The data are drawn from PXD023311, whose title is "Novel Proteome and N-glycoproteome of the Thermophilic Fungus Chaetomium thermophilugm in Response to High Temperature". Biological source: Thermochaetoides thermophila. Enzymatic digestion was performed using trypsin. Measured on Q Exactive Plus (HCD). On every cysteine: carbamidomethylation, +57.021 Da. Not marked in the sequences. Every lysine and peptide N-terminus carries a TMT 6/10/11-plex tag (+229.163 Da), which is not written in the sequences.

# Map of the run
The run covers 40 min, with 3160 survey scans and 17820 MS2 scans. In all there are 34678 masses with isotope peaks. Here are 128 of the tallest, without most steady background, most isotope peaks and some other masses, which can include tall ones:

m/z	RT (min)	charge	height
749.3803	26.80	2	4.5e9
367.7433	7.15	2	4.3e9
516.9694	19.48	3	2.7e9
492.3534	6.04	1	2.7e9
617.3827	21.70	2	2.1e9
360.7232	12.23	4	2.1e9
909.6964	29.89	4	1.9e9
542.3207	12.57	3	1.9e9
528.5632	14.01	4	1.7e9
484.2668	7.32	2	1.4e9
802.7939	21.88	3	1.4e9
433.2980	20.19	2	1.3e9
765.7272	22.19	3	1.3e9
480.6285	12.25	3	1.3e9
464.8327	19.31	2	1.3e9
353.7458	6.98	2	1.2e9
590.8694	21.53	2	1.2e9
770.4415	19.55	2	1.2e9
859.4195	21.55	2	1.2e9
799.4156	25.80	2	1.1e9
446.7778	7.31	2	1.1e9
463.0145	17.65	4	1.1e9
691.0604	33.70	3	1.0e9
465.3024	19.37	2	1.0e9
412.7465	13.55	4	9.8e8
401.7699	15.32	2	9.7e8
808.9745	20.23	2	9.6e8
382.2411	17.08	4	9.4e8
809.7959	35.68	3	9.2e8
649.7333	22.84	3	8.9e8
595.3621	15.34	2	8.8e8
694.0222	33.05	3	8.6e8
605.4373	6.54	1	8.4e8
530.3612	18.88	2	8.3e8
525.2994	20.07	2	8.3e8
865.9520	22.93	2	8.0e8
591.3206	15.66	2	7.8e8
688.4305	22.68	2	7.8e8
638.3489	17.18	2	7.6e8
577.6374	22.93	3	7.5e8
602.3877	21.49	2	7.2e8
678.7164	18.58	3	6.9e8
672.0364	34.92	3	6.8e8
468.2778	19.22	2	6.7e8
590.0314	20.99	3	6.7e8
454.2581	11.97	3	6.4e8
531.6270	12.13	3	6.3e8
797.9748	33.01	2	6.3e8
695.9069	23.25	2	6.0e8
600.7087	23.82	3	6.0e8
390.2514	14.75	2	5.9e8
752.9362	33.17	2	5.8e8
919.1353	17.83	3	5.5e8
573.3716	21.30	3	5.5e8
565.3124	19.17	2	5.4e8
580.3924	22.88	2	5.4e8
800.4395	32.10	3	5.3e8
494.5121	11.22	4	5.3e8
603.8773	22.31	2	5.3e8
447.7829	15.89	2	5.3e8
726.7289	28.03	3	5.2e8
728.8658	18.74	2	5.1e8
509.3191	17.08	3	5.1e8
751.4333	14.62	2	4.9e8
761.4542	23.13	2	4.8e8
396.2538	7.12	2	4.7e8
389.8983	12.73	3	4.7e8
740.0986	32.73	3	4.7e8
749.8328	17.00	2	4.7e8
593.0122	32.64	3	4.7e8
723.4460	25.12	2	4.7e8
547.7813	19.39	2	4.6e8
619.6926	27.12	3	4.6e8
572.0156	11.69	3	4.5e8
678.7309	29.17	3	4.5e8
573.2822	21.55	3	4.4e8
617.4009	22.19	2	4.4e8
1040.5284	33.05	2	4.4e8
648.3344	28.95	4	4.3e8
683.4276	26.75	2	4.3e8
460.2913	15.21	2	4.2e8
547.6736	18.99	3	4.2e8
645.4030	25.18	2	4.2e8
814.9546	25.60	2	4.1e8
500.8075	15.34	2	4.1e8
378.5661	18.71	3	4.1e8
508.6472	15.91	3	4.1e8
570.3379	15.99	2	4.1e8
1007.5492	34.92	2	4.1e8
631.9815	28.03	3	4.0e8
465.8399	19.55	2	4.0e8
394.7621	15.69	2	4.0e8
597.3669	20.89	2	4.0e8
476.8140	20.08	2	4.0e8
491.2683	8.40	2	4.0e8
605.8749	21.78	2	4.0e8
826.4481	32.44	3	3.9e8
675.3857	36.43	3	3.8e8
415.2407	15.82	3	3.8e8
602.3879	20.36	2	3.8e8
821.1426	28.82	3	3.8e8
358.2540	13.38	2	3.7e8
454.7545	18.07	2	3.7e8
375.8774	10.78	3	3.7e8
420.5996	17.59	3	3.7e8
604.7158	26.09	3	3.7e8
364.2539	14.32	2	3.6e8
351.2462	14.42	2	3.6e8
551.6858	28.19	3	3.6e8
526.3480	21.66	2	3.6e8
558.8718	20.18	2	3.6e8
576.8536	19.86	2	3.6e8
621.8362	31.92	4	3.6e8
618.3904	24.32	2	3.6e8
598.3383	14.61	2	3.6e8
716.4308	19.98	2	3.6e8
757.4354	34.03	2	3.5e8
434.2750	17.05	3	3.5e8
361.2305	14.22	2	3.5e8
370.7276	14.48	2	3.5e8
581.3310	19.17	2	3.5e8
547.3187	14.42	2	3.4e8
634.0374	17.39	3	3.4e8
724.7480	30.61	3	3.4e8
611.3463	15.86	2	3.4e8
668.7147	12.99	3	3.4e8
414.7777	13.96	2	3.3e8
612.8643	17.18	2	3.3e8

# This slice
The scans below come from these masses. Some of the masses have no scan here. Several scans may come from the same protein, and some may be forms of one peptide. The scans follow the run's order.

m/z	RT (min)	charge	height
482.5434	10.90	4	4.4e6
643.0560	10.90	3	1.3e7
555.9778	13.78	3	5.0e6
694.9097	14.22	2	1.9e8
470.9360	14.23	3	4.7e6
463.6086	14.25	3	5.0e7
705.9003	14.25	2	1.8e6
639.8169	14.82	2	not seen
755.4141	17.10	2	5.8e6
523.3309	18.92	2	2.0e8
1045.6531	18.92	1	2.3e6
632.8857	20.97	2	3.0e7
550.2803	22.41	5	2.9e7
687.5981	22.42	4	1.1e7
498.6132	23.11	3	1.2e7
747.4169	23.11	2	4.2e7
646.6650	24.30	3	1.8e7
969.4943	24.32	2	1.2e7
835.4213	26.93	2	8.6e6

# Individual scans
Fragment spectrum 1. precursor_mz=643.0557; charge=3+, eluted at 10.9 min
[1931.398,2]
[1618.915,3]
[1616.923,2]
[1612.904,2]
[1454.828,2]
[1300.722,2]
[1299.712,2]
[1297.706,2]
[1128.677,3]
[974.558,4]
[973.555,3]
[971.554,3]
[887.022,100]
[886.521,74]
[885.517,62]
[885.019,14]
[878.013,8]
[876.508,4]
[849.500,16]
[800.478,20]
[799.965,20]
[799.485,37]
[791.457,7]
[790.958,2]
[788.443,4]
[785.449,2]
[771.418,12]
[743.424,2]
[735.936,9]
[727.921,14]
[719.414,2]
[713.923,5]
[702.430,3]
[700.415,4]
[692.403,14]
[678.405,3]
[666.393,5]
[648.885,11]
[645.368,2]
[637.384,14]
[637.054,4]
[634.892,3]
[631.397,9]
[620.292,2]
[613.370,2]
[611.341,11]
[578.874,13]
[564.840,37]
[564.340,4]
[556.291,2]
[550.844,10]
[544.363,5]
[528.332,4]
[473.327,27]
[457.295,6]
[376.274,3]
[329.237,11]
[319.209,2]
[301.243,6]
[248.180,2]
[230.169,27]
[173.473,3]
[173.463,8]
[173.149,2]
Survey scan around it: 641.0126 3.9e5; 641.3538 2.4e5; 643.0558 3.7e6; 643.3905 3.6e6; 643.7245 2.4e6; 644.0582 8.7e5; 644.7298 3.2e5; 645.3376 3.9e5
Ions assigned: 376.274 -> y1 | 473.327 -> y2 | 544.363 -> y3 | 631.397 -> y4 | 702.430 -> y5 | 799.485 -> y6 | 578.874 -> y7²⁺ | 700.415 -> y9²⁺ | 735.936 -> y10²⁺ | 799.965 -> y11²⁺ | 329.237 -> b1 | 457.295 -> b2 | 528.332 -> b3 | 771.418 -> b5 | 1128.677 -> b6 | 564.840 -> b6²⁺ | 613.370 -> b7²⁺ | 648.885 -> b8²⁺ | 692.403 -> b9²⁺ | 1454.828 -> b10 | 727.921 -> b10²⁺ | 790.958 -> y11-H2O²⁺ | 791.457 -> y11-NH3²⁺ | 301.243 -> a1 | 743.424 -> a5 | 637.054 -> parent-H2O³⁺ | 637.384 -> parent-NH3³⁺ | 230.169 -> intact tag
What it could be: {"VQANEKPASAPK": "near certain"}

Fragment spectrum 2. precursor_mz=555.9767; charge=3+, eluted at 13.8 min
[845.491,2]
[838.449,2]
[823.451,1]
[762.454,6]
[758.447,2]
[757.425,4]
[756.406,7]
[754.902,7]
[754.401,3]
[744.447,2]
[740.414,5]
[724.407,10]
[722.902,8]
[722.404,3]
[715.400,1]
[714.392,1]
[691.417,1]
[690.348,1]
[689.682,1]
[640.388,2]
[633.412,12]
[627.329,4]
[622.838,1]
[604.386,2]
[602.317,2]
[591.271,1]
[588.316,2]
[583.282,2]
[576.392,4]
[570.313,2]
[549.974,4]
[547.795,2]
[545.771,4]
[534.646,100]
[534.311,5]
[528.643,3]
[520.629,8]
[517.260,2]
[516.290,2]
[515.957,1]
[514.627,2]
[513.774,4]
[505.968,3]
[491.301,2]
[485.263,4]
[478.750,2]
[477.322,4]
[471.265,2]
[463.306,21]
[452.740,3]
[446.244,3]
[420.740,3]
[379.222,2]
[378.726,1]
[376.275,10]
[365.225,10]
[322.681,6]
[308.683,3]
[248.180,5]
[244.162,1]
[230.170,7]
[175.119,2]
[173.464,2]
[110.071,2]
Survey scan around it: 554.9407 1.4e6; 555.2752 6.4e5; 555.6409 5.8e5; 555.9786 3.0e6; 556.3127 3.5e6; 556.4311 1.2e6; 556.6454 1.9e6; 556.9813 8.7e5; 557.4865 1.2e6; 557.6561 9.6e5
Ions assigned: 376.275 -> y1 | 463.306 -> y2 | 576.392 -> y3 | 633.412 -> y4 | 762.454 -> y5 | 322.681 -> b3²⁺ | 379.222 -> b4²⁺ | 452.740 -> b5²⁺ | 517.260 -> b6²⁺ | 545.771 -> b7²⁺ | 602.317 -> b8²⁺ | 744.447 -> y5-H2O | 845.491 -> y6-CH4SO | 446.244 -> y6-H2O²⁺ | 627.329 -> b3-NH3 | 740.414 -> b4-NH3 | 534.646 -> parent-CH4SO³⁺ | 549.974 -> parent-H2O³⁺ | 230.170 -> intact tag
What it could be: {"REEIM[Oxidation]EGLSK": "near certain"}

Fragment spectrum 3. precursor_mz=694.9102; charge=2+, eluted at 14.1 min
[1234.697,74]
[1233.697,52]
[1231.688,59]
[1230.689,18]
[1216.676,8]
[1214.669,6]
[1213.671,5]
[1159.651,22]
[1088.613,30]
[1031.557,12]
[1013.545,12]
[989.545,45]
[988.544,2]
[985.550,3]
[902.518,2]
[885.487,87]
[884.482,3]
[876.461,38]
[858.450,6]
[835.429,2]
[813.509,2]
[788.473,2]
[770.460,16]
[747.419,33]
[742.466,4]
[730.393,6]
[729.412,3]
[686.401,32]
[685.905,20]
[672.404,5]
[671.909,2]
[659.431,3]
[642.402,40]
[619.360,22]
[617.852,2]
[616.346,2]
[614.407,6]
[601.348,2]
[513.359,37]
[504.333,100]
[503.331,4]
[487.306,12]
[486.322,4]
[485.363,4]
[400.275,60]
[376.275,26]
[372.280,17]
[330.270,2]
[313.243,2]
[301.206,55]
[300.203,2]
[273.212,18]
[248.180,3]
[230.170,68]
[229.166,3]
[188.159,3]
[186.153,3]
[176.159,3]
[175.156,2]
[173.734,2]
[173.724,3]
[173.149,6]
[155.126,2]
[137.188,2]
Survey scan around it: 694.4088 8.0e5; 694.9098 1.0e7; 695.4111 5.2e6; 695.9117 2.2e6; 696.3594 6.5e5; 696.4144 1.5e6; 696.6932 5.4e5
Ions assigned: 376.275 -> y1 | 504.333 -> y2 | 619.360 -> y3 | 747.419 -> y4 | 876.461 -> y5 | 989.545 -> y6 | 1088.613 -> y7 | 301.206 -> b1 | 400.275 -> b2 | 513.359 -> b3 | 642.402 -> b4 | 770.460 -> b5 | 885.487 -> b6 | 1013.545 -> b7 | 486.322 -> y2-H2O | 487.306 -> y2-NH3 | 601.348 -> y3-H2O | 729.412 -> y4-H2O | 730.393 -> y4-NH3 | 858.450 -> y5-H2O | 273.212 -> a1 | 372.280 -> a2 | 485.363 -> a3 | 614.407 -> a4 | 742.466 -> a5 | 985.550 -> a7 | 685.905 -> parent-H2O²⁺ | 686.401 -> parent-NH3²⁺ | 230.170 -> intact tag
What it could be: {"AVLEQDQK": "near certain"}

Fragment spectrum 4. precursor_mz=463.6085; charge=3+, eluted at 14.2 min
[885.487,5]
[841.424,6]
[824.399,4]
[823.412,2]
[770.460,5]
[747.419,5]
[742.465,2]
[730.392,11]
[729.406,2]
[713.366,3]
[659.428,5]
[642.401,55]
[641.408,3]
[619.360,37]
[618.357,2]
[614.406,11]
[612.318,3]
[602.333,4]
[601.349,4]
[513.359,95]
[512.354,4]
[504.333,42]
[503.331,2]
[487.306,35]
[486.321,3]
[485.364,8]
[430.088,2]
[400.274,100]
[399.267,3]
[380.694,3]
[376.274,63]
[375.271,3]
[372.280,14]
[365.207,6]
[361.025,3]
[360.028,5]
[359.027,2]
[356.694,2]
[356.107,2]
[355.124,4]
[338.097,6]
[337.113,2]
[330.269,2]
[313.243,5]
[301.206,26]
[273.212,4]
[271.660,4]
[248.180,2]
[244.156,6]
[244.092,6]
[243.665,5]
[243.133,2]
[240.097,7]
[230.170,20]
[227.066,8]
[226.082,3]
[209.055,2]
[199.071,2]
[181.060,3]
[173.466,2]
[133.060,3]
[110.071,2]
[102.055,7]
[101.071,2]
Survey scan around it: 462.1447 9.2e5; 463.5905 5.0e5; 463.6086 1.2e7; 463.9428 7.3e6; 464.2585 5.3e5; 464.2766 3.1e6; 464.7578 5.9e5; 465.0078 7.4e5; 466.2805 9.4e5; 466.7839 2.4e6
The same neutral mass as scan 3, at another charge and at about the same time. The peaks in common include that scan's b3, b4, b5, b6, y1, y2, y3 and y4.
Ions assigned: 376.274 -> y1 | 504.333 -> y2 | 619.360 -> y3 | 747.419 -> y4 | 301.206 -> b1 | 400.274 -> b2 | 513.359 -> b3 | 642.401 -> b4 | 770.460 -> b5 | 885.487 -> b6 | 486.321 -> y2-H2O | 487.306 -> y2-NH3 | 244.156 -> y2-NH3²⁺ | 601.349 -> y3-H2O | 602.333 -> y3-NH3 | 729.406 -> y4-H2O | 730.392 -> y4-NH3 | 365.207 -> y4-H2O²⁺ | 273.212 -> a1 | 372.280 -> a2 | 485.364 -> a3 | 614.406 -> a4 | 742.465 -> a5 | 243.133 -> int LE | 244.092 -> int QD | 101.071 -> immonium Q | 102.055 -> immonium E | 230.170 -> intact tag
What it could be: {"AVLEQDQK": "near certain"}

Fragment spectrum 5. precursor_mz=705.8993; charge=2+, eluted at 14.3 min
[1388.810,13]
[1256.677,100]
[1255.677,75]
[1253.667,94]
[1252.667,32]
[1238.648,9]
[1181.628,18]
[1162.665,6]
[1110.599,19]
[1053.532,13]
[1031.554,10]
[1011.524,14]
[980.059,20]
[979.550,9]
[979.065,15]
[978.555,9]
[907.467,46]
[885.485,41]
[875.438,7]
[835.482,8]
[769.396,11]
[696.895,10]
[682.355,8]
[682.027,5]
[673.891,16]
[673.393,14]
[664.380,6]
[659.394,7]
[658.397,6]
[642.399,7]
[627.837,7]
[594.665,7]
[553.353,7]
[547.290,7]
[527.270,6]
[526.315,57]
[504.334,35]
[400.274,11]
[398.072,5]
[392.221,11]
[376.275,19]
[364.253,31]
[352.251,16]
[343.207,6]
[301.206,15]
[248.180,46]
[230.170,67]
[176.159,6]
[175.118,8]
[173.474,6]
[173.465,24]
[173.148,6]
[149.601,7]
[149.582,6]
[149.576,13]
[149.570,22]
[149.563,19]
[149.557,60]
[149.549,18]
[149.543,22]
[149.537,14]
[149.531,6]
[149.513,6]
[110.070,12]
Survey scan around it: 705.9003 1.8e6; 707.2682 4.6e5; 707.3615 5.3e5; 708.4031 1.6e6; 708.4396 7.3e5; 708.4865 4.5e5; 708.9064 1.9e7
Compared with scan 3, the neutral mass is about 21.98 Da heavier. Recurring here: scan 3's b1, b2, b4, y1 and y2. Moved by the same mass: scan 3's b6 to 907.467, y4 to 769.396, y6 to 1011.524, y7 to 1110.599.
Ions assigned: 376.275 -> y1 | 504.334 -> y2 | 769.396 -> y4 | 1011.524 -> y6 | 1110.599 -> y7 | 301.206 -> b1 | 400.274 -> b2 | 642.399 -> b4 | 907.467 -> b6 | 547.290 -> y7-NH3²⁺ | 696.895 -> parent-H2O²⁺ | 230.170 -> intact tag
What it could be: {"AVLEQDQK and a sodium ion in place of a proton (+21.982 Da), position not fixed by the fragments": "very likely"}

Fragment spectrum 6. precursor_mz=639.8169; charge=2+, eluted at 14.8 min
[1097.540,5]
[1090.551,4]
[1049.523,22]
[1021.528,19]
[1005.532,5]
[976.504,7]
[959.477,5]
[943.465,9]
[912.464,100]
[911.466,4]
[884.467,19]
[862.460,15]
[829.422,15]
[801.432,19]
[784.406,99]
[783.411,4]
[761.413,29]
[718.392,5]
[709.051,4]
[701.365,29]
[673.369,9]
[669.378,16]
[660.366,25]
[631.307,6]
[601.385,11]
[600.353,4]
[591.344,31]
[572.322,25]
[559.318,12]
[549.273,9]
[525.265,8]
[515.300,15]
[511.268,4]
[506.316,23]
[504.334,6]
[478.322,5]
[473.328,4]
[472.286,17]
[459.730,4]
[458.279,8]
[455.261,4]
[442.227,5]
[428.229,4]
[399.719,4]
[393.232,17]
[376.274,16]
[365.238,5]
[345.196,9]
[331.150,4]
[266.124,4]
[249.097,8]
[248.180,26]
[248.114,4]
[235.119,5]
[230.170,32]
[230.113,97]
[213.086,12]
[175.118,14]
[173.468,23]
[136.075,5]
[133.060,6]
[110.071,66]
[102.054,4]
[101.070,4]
Ions assigned: 133.060 -> y1 | 230.113 -> y2 | 393.232 -> b1 | 506.316 -> b2 | 669.378 -> b3 | 784.406 -> b4 | 912.464 -> b5 | 1049.523 -> b6 | 525.265 -> b6²⁺ | 213.086 -> y2-NH3 | 365.238 -> a1 | 478.322 -> a2 | 884.467 -> a5 | 1021.528 -> a6 | 631.307 -> parent-NH3²⁺ | 235.119 -> int HP | 266.124 -> int QH | 101.070 -> immonium Q | 110.071 -> immonium H | 136.075 -> immonium Y | 230.170 -> intact tag
What it could be: {"YIYDQHPN": "near certain"}

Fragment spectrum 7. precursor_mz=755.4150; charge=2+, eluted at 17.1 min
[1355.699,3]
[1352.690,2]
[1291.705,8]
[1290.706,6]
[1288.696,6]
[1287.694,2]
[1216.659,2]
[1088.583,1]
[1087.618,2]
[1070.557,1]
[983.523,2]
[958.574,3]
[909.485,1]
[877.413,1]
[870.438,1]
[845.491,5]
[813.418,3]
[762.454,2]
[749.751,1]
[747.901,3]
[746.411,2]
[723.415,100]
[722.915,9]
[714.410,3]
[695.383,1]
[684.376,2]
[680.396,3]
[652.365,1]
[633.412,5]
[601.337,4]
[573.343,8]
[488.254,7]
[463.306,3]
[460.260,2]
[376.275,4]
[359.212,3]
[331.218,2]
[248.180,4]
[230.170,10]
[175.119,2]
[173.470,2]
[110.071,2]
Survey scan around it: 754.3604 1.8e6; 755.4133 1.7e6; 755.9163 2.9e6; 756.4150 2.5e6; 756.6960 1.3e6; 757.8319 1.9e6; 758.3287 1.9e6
Relative to scan 2, the neutral mass is about 156.09 Da lighter. Shared peaks include that scan's y1, y2, y4 and y5.
Ions assigned: 376.275 -> y1 | 463.306 -> y2 | 633.412 -> y4 | 762.454 -> y5 | 909.485 -> y6 | 359.212 -> b1 | 488.254 -> b2 | 601.337 -> b3 | 877.413 -> b5 | 845.491 -> y6-CH4SO | 958.574 -> y7-CH4SO | 1087.618 -> y8-CH4SO | 684.376 -> b4-CH4SO | 813.418 -> b5-CH4SO | 870.438 -> b6-CH4SO | 983.523 -> b7-CH4SO | 1070.557 -> b8-CH4SO | 331.218 -> a1 | 460.260 -> a2 | 573.343 -> a3 | 723.415 -> parent-CH4SO²⁺ | 746.411 -> parent-H2O²⁺ | 230.170 -> intact tag
What it could be: {"EEIM[Oxidation]EGLSK": "near certain"}

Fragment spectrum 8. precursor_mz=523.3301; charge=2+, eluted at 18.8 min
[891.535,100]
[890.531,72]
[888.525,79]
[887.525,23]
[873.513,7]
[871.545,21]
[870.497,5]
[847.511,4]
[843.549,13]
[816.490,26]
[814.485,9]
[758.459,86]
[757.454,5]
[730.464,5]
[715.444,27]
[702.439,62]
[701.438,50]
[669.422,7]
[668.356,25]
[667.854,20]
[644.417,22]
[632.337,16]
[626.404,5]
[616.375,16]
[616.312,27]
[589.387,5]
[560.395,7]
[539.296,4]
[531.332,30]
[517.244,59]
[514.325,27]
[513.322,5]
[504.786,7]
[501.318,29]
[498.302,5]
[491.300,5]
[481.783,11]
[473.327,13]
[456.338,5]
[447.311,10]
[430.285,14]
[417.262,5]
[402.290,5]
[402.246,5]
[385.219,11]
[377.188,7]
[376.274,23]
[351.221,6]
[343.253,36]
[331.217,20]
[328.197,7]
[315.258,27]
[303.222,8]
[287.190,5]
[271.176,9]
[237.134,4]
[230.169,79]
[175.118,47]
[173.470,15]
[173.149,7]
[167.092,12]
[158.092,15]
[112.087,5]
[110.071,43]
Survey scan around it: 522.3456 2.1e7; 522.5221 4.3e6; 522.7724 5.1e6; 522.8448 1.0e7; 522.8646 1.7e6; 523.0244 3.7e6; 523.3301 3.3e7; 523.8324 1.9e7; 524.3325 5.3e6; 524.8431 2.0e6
Ions assigned: 175.118 -> y1 | 402.246 -> y4 | 616.375 -> y6 | 715.444 -> y7 | 331.217 -> b1 | 430.285 -> b2 | 531.332 -> b3 | 644.417 -> b4 | 701.438 -> b5 | 758.459 -> b6 | 871.545 -> b7 | 158.092 -> y1-NH3 | 271.176 -> y2-NH3 | 328.197 -> y3-NH3 | 385.219 -> y4-NH3 | 498.302 -> y5-NH3 | 513.322 -> b3-H2O | 626.404 -> b4-H2O | 303.222 -> a1 | 402.290 -> a2 | 730.464 -> a6 | 843.549 -> a7 | 514.325 -> parent-H2O²⁺ | 112.087 -> immonium R-NH3 | 230.169 -> intact tag
What it could be: {"TVTLGGLR": "near certain"}

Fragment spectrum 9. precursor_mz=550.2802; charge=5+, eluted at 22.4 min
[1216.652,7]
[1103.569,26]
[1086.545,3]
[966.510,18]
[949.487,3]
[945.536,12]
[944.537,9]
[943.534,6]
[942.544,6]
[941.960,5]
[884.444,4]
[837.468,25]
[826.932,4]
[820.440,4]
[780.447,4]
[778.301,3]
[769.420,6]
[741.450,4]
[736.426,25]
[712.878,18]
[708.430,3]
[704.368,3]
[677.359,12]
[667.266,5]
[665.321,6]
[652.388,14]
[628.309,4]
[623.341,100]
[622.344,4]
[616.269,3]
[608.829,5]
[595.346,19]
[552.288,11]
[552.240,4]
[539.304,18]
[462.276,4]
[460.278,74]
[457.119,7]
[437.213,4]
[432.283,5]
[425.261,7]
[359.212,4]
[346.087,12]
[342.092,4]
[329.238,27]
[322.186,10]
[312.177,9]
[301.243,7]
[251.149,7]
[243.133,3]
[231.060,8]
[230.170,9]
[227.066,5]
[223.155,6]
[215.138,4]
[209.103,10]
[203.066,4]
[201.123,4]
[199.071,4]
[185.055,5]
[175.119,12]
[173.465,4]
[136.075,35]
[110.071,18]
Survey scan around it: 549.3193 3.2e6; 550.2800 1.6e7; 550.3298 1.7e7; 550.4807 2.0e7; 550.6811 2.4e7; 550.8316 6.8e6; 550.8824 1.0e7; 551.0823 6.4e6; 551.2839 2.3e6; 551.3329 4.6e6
Ions assigned: 175.119 -> y1 | 312.177 -> y2 | 425.261 -> y3 | 539.304 -> y4 | 652.388 -> y5 | 780.447 -> y6 | 837.468 -> y7 | 966.510 -> y8 | 1103.569 -> y9 | 552.288 -> y9²⁺ | 1216.652 -> y10 | 608.829 -> y10²⁺ | 677.359 -> y11²⁺ | 712.878 -> y12²⁺ | 769.420 -> y13²⁺ | 826.932 -> y14²⁺ | 884.444 -> y15²⁺ | 941.960 -> y16²⁺ | 628.309 -> y16³⁺ | 329.238 -> b1 | 460.278 -> b2 | 623.341 -> b3 | 736.426 -> b4 | 820.440 -> y7-NH3 | 949.487 -> y8-NH3 | 1086.545 -> y9-NH3 | 704.368 -> y12-NH3²⁺ | 301.243 -> a1 | 432.283 -> a2 | 595.346 -> a3 | 708.430 -> a4 | 203.066 -> int DD-CO | 209.103 -> int AH | 215.138 -> int LE-CO | 223.155 -> int HI-CO | 231.060 -> int DD | 243.133 -> int LE | 251.149 -> int HI | 322.186 -> int IAH | 346.087 -> int DDD | 437.213 -> int DIAH | 110.071 -> immonium H | 136.075 -> immonium Y | 230.170 -> intact tag
What it could be: {"VMYLEDDDIAHIHEGQLNIHR": "near certain"}

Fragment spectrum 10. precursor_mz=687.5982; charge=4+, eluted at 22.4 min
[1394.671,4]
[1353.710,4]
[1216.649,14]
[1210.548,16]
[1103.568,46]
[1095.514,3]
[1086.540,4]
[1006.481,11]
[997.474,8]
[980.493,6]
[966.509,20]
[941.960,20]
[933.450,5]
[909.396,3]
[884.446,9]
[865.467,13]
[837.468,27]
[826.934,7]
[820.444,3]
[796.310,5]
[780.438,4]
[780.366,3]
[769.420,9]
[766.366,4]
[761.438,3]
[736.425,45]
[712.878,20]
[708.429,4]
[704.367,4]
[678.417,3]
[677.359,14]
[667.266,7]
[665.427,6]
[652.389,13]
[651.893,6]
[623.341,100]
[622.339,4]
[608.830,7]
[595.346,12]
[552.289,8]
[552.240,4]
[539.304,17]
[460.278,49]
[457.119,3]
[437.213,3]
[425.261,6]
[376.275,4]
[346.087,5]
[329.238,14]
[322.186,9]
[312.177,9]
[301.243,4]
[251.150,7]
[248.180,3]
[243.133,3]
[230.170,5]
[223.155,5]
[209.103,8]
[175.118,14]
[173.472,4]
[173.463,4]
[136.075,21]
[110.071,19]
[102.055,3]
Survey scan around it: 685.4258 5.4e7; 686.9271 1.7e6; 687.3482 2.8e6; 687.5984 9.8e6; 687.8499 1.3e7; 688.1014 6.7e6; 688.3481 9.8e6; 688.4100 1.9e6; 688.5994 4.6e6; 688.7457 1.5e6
The same neutral mass as scan 9, in a different charge state and at about the same time. Shared peaks include that scan's y10, y10²⁺, y11²⁺, y12²⁺, y13²⁺, y14²⁺, y15²⁺ and y16²⁺.
Ions assigned: 175.118 -> y1 | 312.177 -> y2 | 425.261 -> y3 | 539.304 -> y4 | 652.389 -> y5 | 780.438 -> y6 | 837.468 -> y7 | 966.509 -> y8 | 1103.568 -> y9 | 552.289 -> y9²⁺ | 1216.649 -> y10 | 608.830 -> y10²⁺ | 1353.710 -> y11 | 677.359 -> y11²⁺ | 712.878 -> y12²⁺ | 769.420 -> y13²⁺ | 826.934 -> y14²⁺ | 884.446 -> y15²⁺ | 941.960 -> y16²⁺ | 1006.481 -> y17²⁺ | 329.238 -> b1 | 460.278 -> b2 | 623.341 -> b3 | 736.425 -> b4 | 865.467 -> b5 | 980.493 -> b6 | 1095.514 -> b7 | 1210.548 -> b8 | 1394.671 -> b10 | 766.366 -> b11²⁺ | 820.444 -> y7-NH3 | 1086.540 -> y9-NH3 | 704.367 -> y12-NH3²⁺ | 933.450 -> y16-NH3²⁺ | 997.474 -> y17-H2O²⁺ | 301.243 -> a1 | 595.346 -> a3 | 708.429 -> a4 | 209.103 -> int AH | 223.155 -> int HI-CO | 243.133 -> int LE | 251.150 -> int HI | 322.186 -> int IAH | 346.087 -> int DDD | 437.213 -> int DIAH | 102.055 -> immonium E | 110.071 -> immonium H | 136.075 -> immonium Y | 230.170 -> intact tag
What it could be: {"VMYLEDDDIAHIHEGQLNIHR": "near certain"}

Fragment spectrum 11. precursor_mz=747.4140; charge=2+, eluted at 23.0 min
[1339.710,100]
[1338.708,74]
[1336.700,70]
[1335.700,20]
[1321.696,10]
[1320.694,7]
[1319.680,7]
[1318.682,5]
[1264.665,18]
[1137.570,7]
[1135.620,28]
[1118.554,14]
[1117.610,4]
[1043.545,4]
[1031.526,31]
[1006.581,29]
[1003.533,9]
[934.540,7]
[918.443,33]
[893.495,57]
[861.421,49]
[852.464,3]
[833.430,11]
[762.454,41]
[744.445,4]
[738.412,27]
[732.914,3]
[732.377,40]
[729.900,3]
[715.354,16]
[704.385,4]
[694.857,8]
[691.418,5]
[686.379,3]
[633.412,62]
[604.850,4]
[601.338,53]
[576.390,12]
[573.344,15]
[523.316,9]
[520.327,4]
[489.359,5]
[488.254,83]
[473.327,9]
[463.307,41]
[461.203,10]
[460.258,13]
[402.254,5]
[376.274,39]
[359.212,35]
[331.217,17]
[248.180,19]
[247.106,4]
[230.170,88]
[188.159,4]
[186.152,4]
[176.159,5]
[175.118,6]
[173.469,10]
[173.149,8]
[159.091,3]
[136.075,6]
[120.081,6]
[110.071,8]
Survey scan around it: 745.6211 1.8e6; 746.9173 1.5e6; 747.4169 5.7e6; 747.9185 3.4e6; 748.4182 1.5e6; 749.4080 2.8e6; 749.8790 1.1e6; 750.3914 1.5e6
Against scan 7, the neutral mass is about 16.00 Da lighter. Shared peaks include that scan's b1, b2, b3, y1, y2, y4 and y5. Shifted by that mass: scan 7's b5 to 861.421, y6 to 893.495.
Ions assigned: 376.274 -> y1 | 463.307 -> y2 | 576.390 -> y3 | 633.412 -> y4 | 762.454 -> y5 | 893.495 -> y6 | 1006.581 -> y7 | 1135.620 -> y8 | 359.212 -> b1 | 488.254 -> b2 | 601.338 -> b3 | 732.377 -> b4 | 861.421 -> b5 | 918.443 -> b6 | 1031.526 -> b7 | 1118.554 -> b8 | 744.445 -> y5-H2O | 1117.610 -> y8-H2O | 331.217 -> a1 | 460.258 -> a2 | 573.344 -> a3 | 704.385 -> a4 | 833.430 -> a5 | 1003.533 -> a7 | 738.412 -> parent-H2O²⁺ | 230.170 -> intact tag
What it could be: {"EEIMEGLSK": "near certain"}

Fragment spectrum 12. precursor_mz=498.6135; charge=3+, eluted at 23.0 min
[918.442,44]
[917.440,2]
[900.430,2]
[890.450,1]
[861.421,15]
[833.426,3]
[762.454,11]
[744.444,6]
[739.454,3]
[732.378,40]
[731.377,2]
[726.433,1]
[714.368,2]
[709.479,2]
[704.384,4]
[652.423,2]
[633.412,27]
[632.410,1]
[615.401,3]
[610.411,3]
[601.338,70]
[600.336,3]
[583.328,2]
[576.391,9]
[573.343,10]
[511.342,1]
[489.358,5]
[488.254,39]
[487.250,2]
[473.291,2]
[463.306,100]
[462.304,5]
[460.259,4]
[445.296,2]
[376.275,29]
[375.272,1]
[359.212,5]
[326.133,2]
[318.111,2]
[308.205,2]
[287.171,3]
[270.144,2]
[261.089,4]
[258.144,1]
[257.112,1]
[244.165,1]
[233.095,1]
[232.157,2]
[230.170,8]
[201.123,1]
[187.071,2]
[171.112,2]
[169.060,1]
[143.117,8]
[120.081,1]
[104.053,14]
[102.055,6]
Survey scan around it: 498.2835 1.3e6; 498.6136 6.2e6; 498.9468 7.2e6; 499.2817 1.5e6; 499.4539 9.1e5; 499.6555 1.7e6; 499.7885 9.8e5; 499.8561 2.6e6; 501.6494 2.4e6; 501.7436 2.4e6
Same neutral mass as scan 11, in a different charge state and at about the same time. Recurring here: scan 11's b4, b5, b6, y1, y2, y3, y4 and y5.
Ions assigned: 376.275 -> y1 | 463.306 -> y2 | 232.157 -> y2²⁺ | 576.391 -> y3 | 633.412 -> y4 | 762.454 -> y5 | 359.212 -> b1 | 488.254 -> b2 | 601.338 -> b3 | 732.378 -> b4 | 861.421 -> b5 | 918.442 -> b6 | 445.296 -> y2-H2O | 615.401 -> y4-H2O | 308.205 -> y4-H2O²⁺ | 744.444 -> y5-H2O | 583.328 -> b3-H2O | 714.368 -> b4-H2O | 900.430 -> b6-H2O | 460.259 -> a2 | 573.343 -> a3 | 704.384 -> a4 | 833.426 -> a5 | 890.450 -> a6 | 143.117 -> int GL-CO | 169.060 -> int EG-H2O | 171.112 -> int GL | 187.071 -> int EG | 201.123 -> int LS | 233.095 -> int ME-CO | 258.144 -> int GLS | 261.089 -> int ME | 318.111 -> int MEG | 102.055 -> immonium E | 104.053 -> immonium M | 230.170 -> intact tag
What it could be: {"EEIMEGLSK": "near certain"}

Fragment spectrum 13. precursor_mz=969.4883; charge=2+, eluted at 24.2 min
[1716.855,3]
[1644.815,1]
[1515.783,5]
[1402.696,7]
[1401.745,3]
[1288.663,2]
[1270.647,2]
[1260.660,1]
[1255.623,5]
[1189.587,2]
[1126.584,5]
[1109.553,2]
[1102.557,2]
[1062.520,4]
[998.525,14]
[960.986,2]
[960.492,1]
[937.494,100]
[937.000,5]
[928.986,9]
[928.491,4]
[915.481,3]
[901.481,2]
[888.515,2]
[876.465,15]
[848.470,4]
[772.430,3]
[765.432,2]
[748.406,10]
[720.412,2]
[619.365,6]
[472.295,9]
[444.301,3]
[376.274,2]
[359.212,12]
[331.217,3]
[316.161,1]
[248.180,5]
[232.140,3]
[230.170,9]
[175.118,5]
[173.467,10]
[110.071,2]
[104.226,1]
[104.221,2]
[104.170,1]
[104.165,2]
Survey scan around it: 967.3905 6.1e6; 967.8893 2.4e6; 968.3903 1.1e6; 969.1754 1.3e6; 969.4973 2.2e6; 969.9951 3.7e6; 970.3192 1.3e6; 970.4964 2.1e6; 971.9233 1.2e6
Ions assigned: 175.118 -> y1 | 1062.520 -> y9 | 359.212 -> b1 | 472.295 -> b2 | 619.365 -> b3 | 748.406 -> b4 | 876.465 -> b5 | 1102.557 -> b7 | 1189.587 -> b8 | 1288.663 -> b9 | 1401.745 -> b10 | 1515.783 -> b11 | 772.430 -> y7-CH4SO | 998.525 -> y9-CH4SO | 1126.584 -> y10-CH4SO | 1255.623 -> y11-CH4SO | 1402.696 -> y12-CH4SO | 1270.647 -> b9-H2O | 331.217 -> a1 | 444.301 -> a2 | 720.412 -> a4 | 848.470 -> a5 | 1260.660 -> a9 | 937.494 -> parent-CH4SO²⁺ | 960.492 -> parent-H2O²⁺ | 960.986 -> parent-NH3²⁺ | 230.170 -> intact tag
What it could be: {"EIFEQPESVINTM[Oxidation]R": "very likely"}

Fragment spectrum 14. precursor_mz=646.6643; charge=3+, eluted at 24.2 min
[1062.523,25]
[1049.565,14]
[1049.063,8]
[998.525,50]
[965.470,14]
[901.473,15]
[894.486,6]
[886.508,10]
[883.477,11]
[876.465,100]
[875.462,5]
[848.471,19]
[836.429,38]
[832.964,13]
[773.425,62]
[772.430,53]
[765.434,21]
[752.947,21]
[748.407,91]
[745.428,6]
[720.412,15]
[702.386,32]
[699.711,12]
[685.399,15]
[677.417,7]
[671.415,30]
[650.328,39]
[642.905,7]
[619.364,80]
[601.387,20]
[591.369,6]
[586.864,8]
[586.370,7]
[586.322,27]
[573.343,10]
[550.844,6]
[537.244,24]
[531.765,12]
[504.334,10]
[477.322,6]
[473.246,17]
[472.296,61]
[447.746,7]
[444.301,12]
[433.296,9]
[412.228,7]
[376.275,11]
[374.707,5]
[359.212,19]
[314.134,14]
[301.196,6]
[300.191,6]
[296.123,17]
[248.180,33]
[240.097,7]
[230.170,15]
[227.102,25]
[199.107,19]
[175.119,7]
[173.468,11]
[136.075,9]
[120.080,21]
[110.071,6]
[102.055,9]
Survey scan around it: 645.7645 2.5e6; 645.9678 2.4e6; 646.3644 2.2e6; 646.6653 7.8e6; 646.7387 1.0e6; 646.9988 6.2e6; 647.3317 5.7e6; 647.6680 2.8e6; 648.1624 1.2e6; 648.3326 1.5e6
Same neutral mass as scan 13, at another charge and at about the same time. Shared peaks include scan 13's b1, b2, b3, b4, b5, y1 and y9.
Ions assigned: 175.119 -> y1 | 537.244 -> y4 | 650.328 -> y5 | 836.429 -> y7 | 965.470 -> y8 | 1062.523 -> y9 | 531.765 -> y9²⁺ | 359.212 -> b1 | 472.296 -> b2 | 619.364 -> b3 | 748.407 -> b4 | 876.465 -> b5 | 473.246 -> y4-CH4SO | 685.399 -> y6-CH4SO | 772.430 -> y7-CH4SO | 901.473 -> y8-CH4SO | 998.525 -> y9-CH4SO | 444.301 -> a2 | 591.369 -> a3 | 720.412 -> a4 | 848.471 -> a5 | 199.107 -> int PE-CO | 227.102 -> int PE | 296.123 -> int PES-H2O | 300.191 -> int SVI | 314.134 -> int PES | 102.055 -> immonium E | 120.080 -> immonium F | 230.170 -> intact tag
What it could be: {"EIFEQPESVINTM[Oxidation]R": "near certain"}

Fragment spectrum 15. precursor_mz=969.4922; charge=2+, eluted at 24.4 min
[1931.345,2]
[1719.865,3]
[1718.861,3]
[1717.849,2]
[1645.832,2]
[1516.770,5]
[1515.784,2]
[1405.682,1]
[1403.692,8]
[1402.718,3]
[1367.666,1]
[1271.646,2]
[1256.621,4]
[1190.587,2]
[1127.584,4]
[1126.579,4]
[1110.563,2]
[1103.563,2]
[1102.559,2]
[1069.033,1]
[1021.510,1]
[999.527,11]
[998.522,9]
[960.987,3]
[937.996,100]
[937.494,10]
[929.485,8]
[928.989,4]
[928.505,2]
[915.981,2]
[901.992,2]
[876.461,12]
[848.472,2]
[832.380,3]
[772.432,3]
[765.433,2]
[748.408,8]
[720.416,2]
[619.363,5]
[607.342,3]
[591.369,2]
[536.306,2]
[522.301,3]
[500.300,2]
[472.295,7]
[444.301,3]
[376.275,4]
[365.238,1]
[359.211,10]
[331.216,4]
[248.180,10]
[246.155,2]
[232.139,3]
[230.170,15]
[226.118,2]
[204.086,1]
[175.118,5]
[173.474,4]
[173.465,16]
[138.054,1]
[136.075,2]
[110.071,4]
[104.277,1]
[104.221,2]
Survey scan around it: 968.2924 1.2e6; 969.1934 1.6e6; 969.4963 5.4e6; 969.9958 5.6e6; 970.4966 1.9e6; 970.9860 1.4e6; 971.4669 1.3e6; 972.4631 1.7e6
The same neutral mass as scan 14, at another charge and at about the same time. Recurring here: scan 14's b1, b2, b3, b4, b5 and y1.
Ions assigned: 175.118 -> y1 | 1190.587 -> y10 | 359.211 -> b1 | 472.295 -> b2 | 619.363 -> b3 | 748.408 -> b4 | 876.461 -> b5 | 1102.559 -> b7 | 1515.784 -> b11 | 772.432 -> y7-CH4SO | 998.522 -> y9-CH4SO | 1126.579 -> y10-CH4SO | 331.216 -> a1 | 444.301 -> a2 | 591.369 -> a3 | 848.472 -> a5 | 937.494 -> parent-CH4SO²⁺ | 960.987 -> parent-NH3²⁺ | 230.170 -> intact tag | 999.527 -> y9-CH4SO iso1 | 1103.563 -> b7 iso1 | 1127.584 -> y10-CH4SO iso1
What it could be: {"EIFEQPESVINTM[Oxidation]R": "near certain"}

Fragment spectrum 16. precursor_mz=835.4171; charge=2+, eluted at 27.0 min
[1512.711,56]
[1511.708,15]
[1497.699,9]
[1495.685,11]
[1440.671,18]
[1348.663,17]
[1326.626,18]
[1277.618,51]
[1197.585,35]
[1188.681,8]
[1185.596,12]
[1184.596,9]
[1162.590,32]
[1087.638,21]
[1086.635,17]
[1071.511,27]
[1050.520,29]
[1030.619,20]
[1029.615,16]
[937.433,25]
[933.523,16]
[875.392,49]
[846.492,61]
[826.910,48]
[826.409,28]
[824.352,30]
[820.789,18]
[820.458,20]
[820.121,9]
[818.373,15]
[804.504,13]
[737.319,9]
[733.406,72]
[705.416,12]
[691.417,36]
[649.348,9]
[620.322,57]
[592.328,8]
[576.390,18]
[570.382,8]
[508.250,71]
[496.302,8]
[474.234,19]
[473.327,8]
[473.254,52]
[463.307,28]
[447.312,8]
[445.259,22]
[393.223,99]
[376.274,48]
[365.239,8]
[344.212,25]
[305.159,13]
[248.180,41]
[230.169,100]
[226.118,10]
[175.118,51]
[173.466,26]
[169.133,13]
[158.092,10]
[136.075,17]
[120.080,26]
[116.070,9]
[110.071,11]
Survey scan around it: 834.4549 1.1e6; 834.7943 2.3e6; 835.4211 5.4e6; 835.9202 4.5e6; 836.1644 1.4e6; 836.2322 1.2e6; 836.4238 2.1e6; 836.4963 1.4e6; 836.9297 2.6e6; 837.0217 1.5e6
Ions assigned: 175.118 -> y1 | 393.223 -> y3 | 508.250 -> y4 | 737.319 -> y6 | 824.352 -> y7 | 937.433 -> y8 | 1050.520 -> y9 | 1197.585 -> y10 | 1326.626 -> y11 | 344.212 -> b1 | 473.254 -> b2 | 620.322 -> b3 | 733.406 -> b4 | 846.492 -> b5 | 933.523 -> b6 | 1162.590 -> b8 | 1277.618 -> b9 | 1348.663 -> b10 | 158.092 -> y1-NH3 | 305.159 -> y2-NH3 | 445.259 -> a2 | 592.328 -> a3 | 705.416 -> a4 | 826.409 -> parent-H2O²⁺ | 826.910 -> parent-NH3²⁺ | 120.080 -> immonium F | 230.169 -> intact tag
What it could be: {"NEFLLSNDDAFR": "near certain"}

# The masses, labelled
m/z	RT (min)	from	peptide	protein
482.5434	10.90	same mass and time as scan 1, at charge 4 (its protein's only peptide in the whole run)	VQANEKPASAPK	PARP-type domain-containing protein (G0S1R7) (rests on one peptide)
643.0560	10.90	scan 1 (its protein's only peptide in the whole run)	VQANEKPASAPK	PARP-type domain-containing protein (G0S1R7) (rests on one peptide)
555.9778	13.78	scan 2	REEIM[Oxidation]EGLSK	glutamine--fructose-6-phosphate transaminase (isomerizing) (G0RZP9)
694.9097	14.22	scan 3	AVLEQDQK	glutamine--fructose-6-phosphate transaminase (isomerizing) (G0RZP9)
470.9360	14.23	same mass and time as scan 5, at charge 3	AVLEQDQK plus a sodium ion in place of a proton (+21.982 Da), site not determined	glutamine--fructose-6-phosphate transaminase (isomerizing) (G0RZP9)
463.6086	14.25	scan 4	AVLEQDQK	glutamine--fructose-6-phosphate transaminase (isomerizing) (G0RZP9)
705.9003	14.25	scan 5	AVLEQDQK with a sodium ion in place of a proton (+21.982 Da) (unlocalised)	glutamine--fructose-6-phosphate transaminase (isomerizing) (G0RZP9)
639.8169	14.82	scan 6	YIYDQHPN	glutamine--fructose-6-phosphate transaminase (isomerizing) (G0RZP9)
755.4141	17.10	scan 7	EEIM[Oxidation]EGLSK	glutamine--fructose-6-phosphate transaminase (isomerizing) (G0RZP9)
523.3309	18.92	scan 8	TVTLGGLR	glutamine--fructose-6-phosphate transaminase (isomerizing) (G0RZP9)
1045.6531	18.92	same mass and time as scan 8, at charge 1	TVTLGGLR	glutamine--fructose-6-phosphate transaminase (isomerizing) (G0RZP9)
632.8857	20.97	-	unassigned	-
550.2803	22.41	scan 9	VMYLEDDDIAHIHEGQLNIHR	glutamine--fructose-6-phosphate transaminase (isomerizing) (G0RZP9)
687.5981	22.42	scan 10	VMYLEDDDIAHIHEGQLNIHR	glutamine--fructose-6-phosphate transaminase (isomerizing) (G0RZP9)
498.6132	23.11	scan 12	EEIMEGLSK	glutamine--fructose-6-phosphate transaminase (isomerizing) (G0RZP9)
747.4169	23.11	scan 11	EEIMEGLSK	glutamine--fructose-6-phosphate transaminase (isomerizing) (G0RZP9)
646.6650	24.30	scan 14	EIFEQPESVINTM[Oxidation]R	glutamine--fructose-6-phosphate transaminase (isomerizing) (G0RZP9)
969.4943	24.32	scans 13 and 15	EIFEQPESVINTM[Oxidation]R	glutamine--fructose-6-phosphate transaminase (isomerizing) (G0RZP9)
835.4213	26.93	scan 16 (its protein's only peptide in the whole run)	NEFLLSNDDAFR	Uncharacterized protein (G0SB26) (rests on one peptide)

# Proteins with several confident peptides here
- Scans 2, 3, 4, 5, 6, 7, 8, 9, 10, 11, 12, 13, 14 and 15: 7 peptides of glutamine--fructose-6-phosphate transaminase (isomerizing) (CTHT_0003740, G0RZP9, Chaetomium thermophilum). These scans cover residues 199-206, 343-363, 398-411, 420-427, 573-582 and 589-596 of its 752 residues.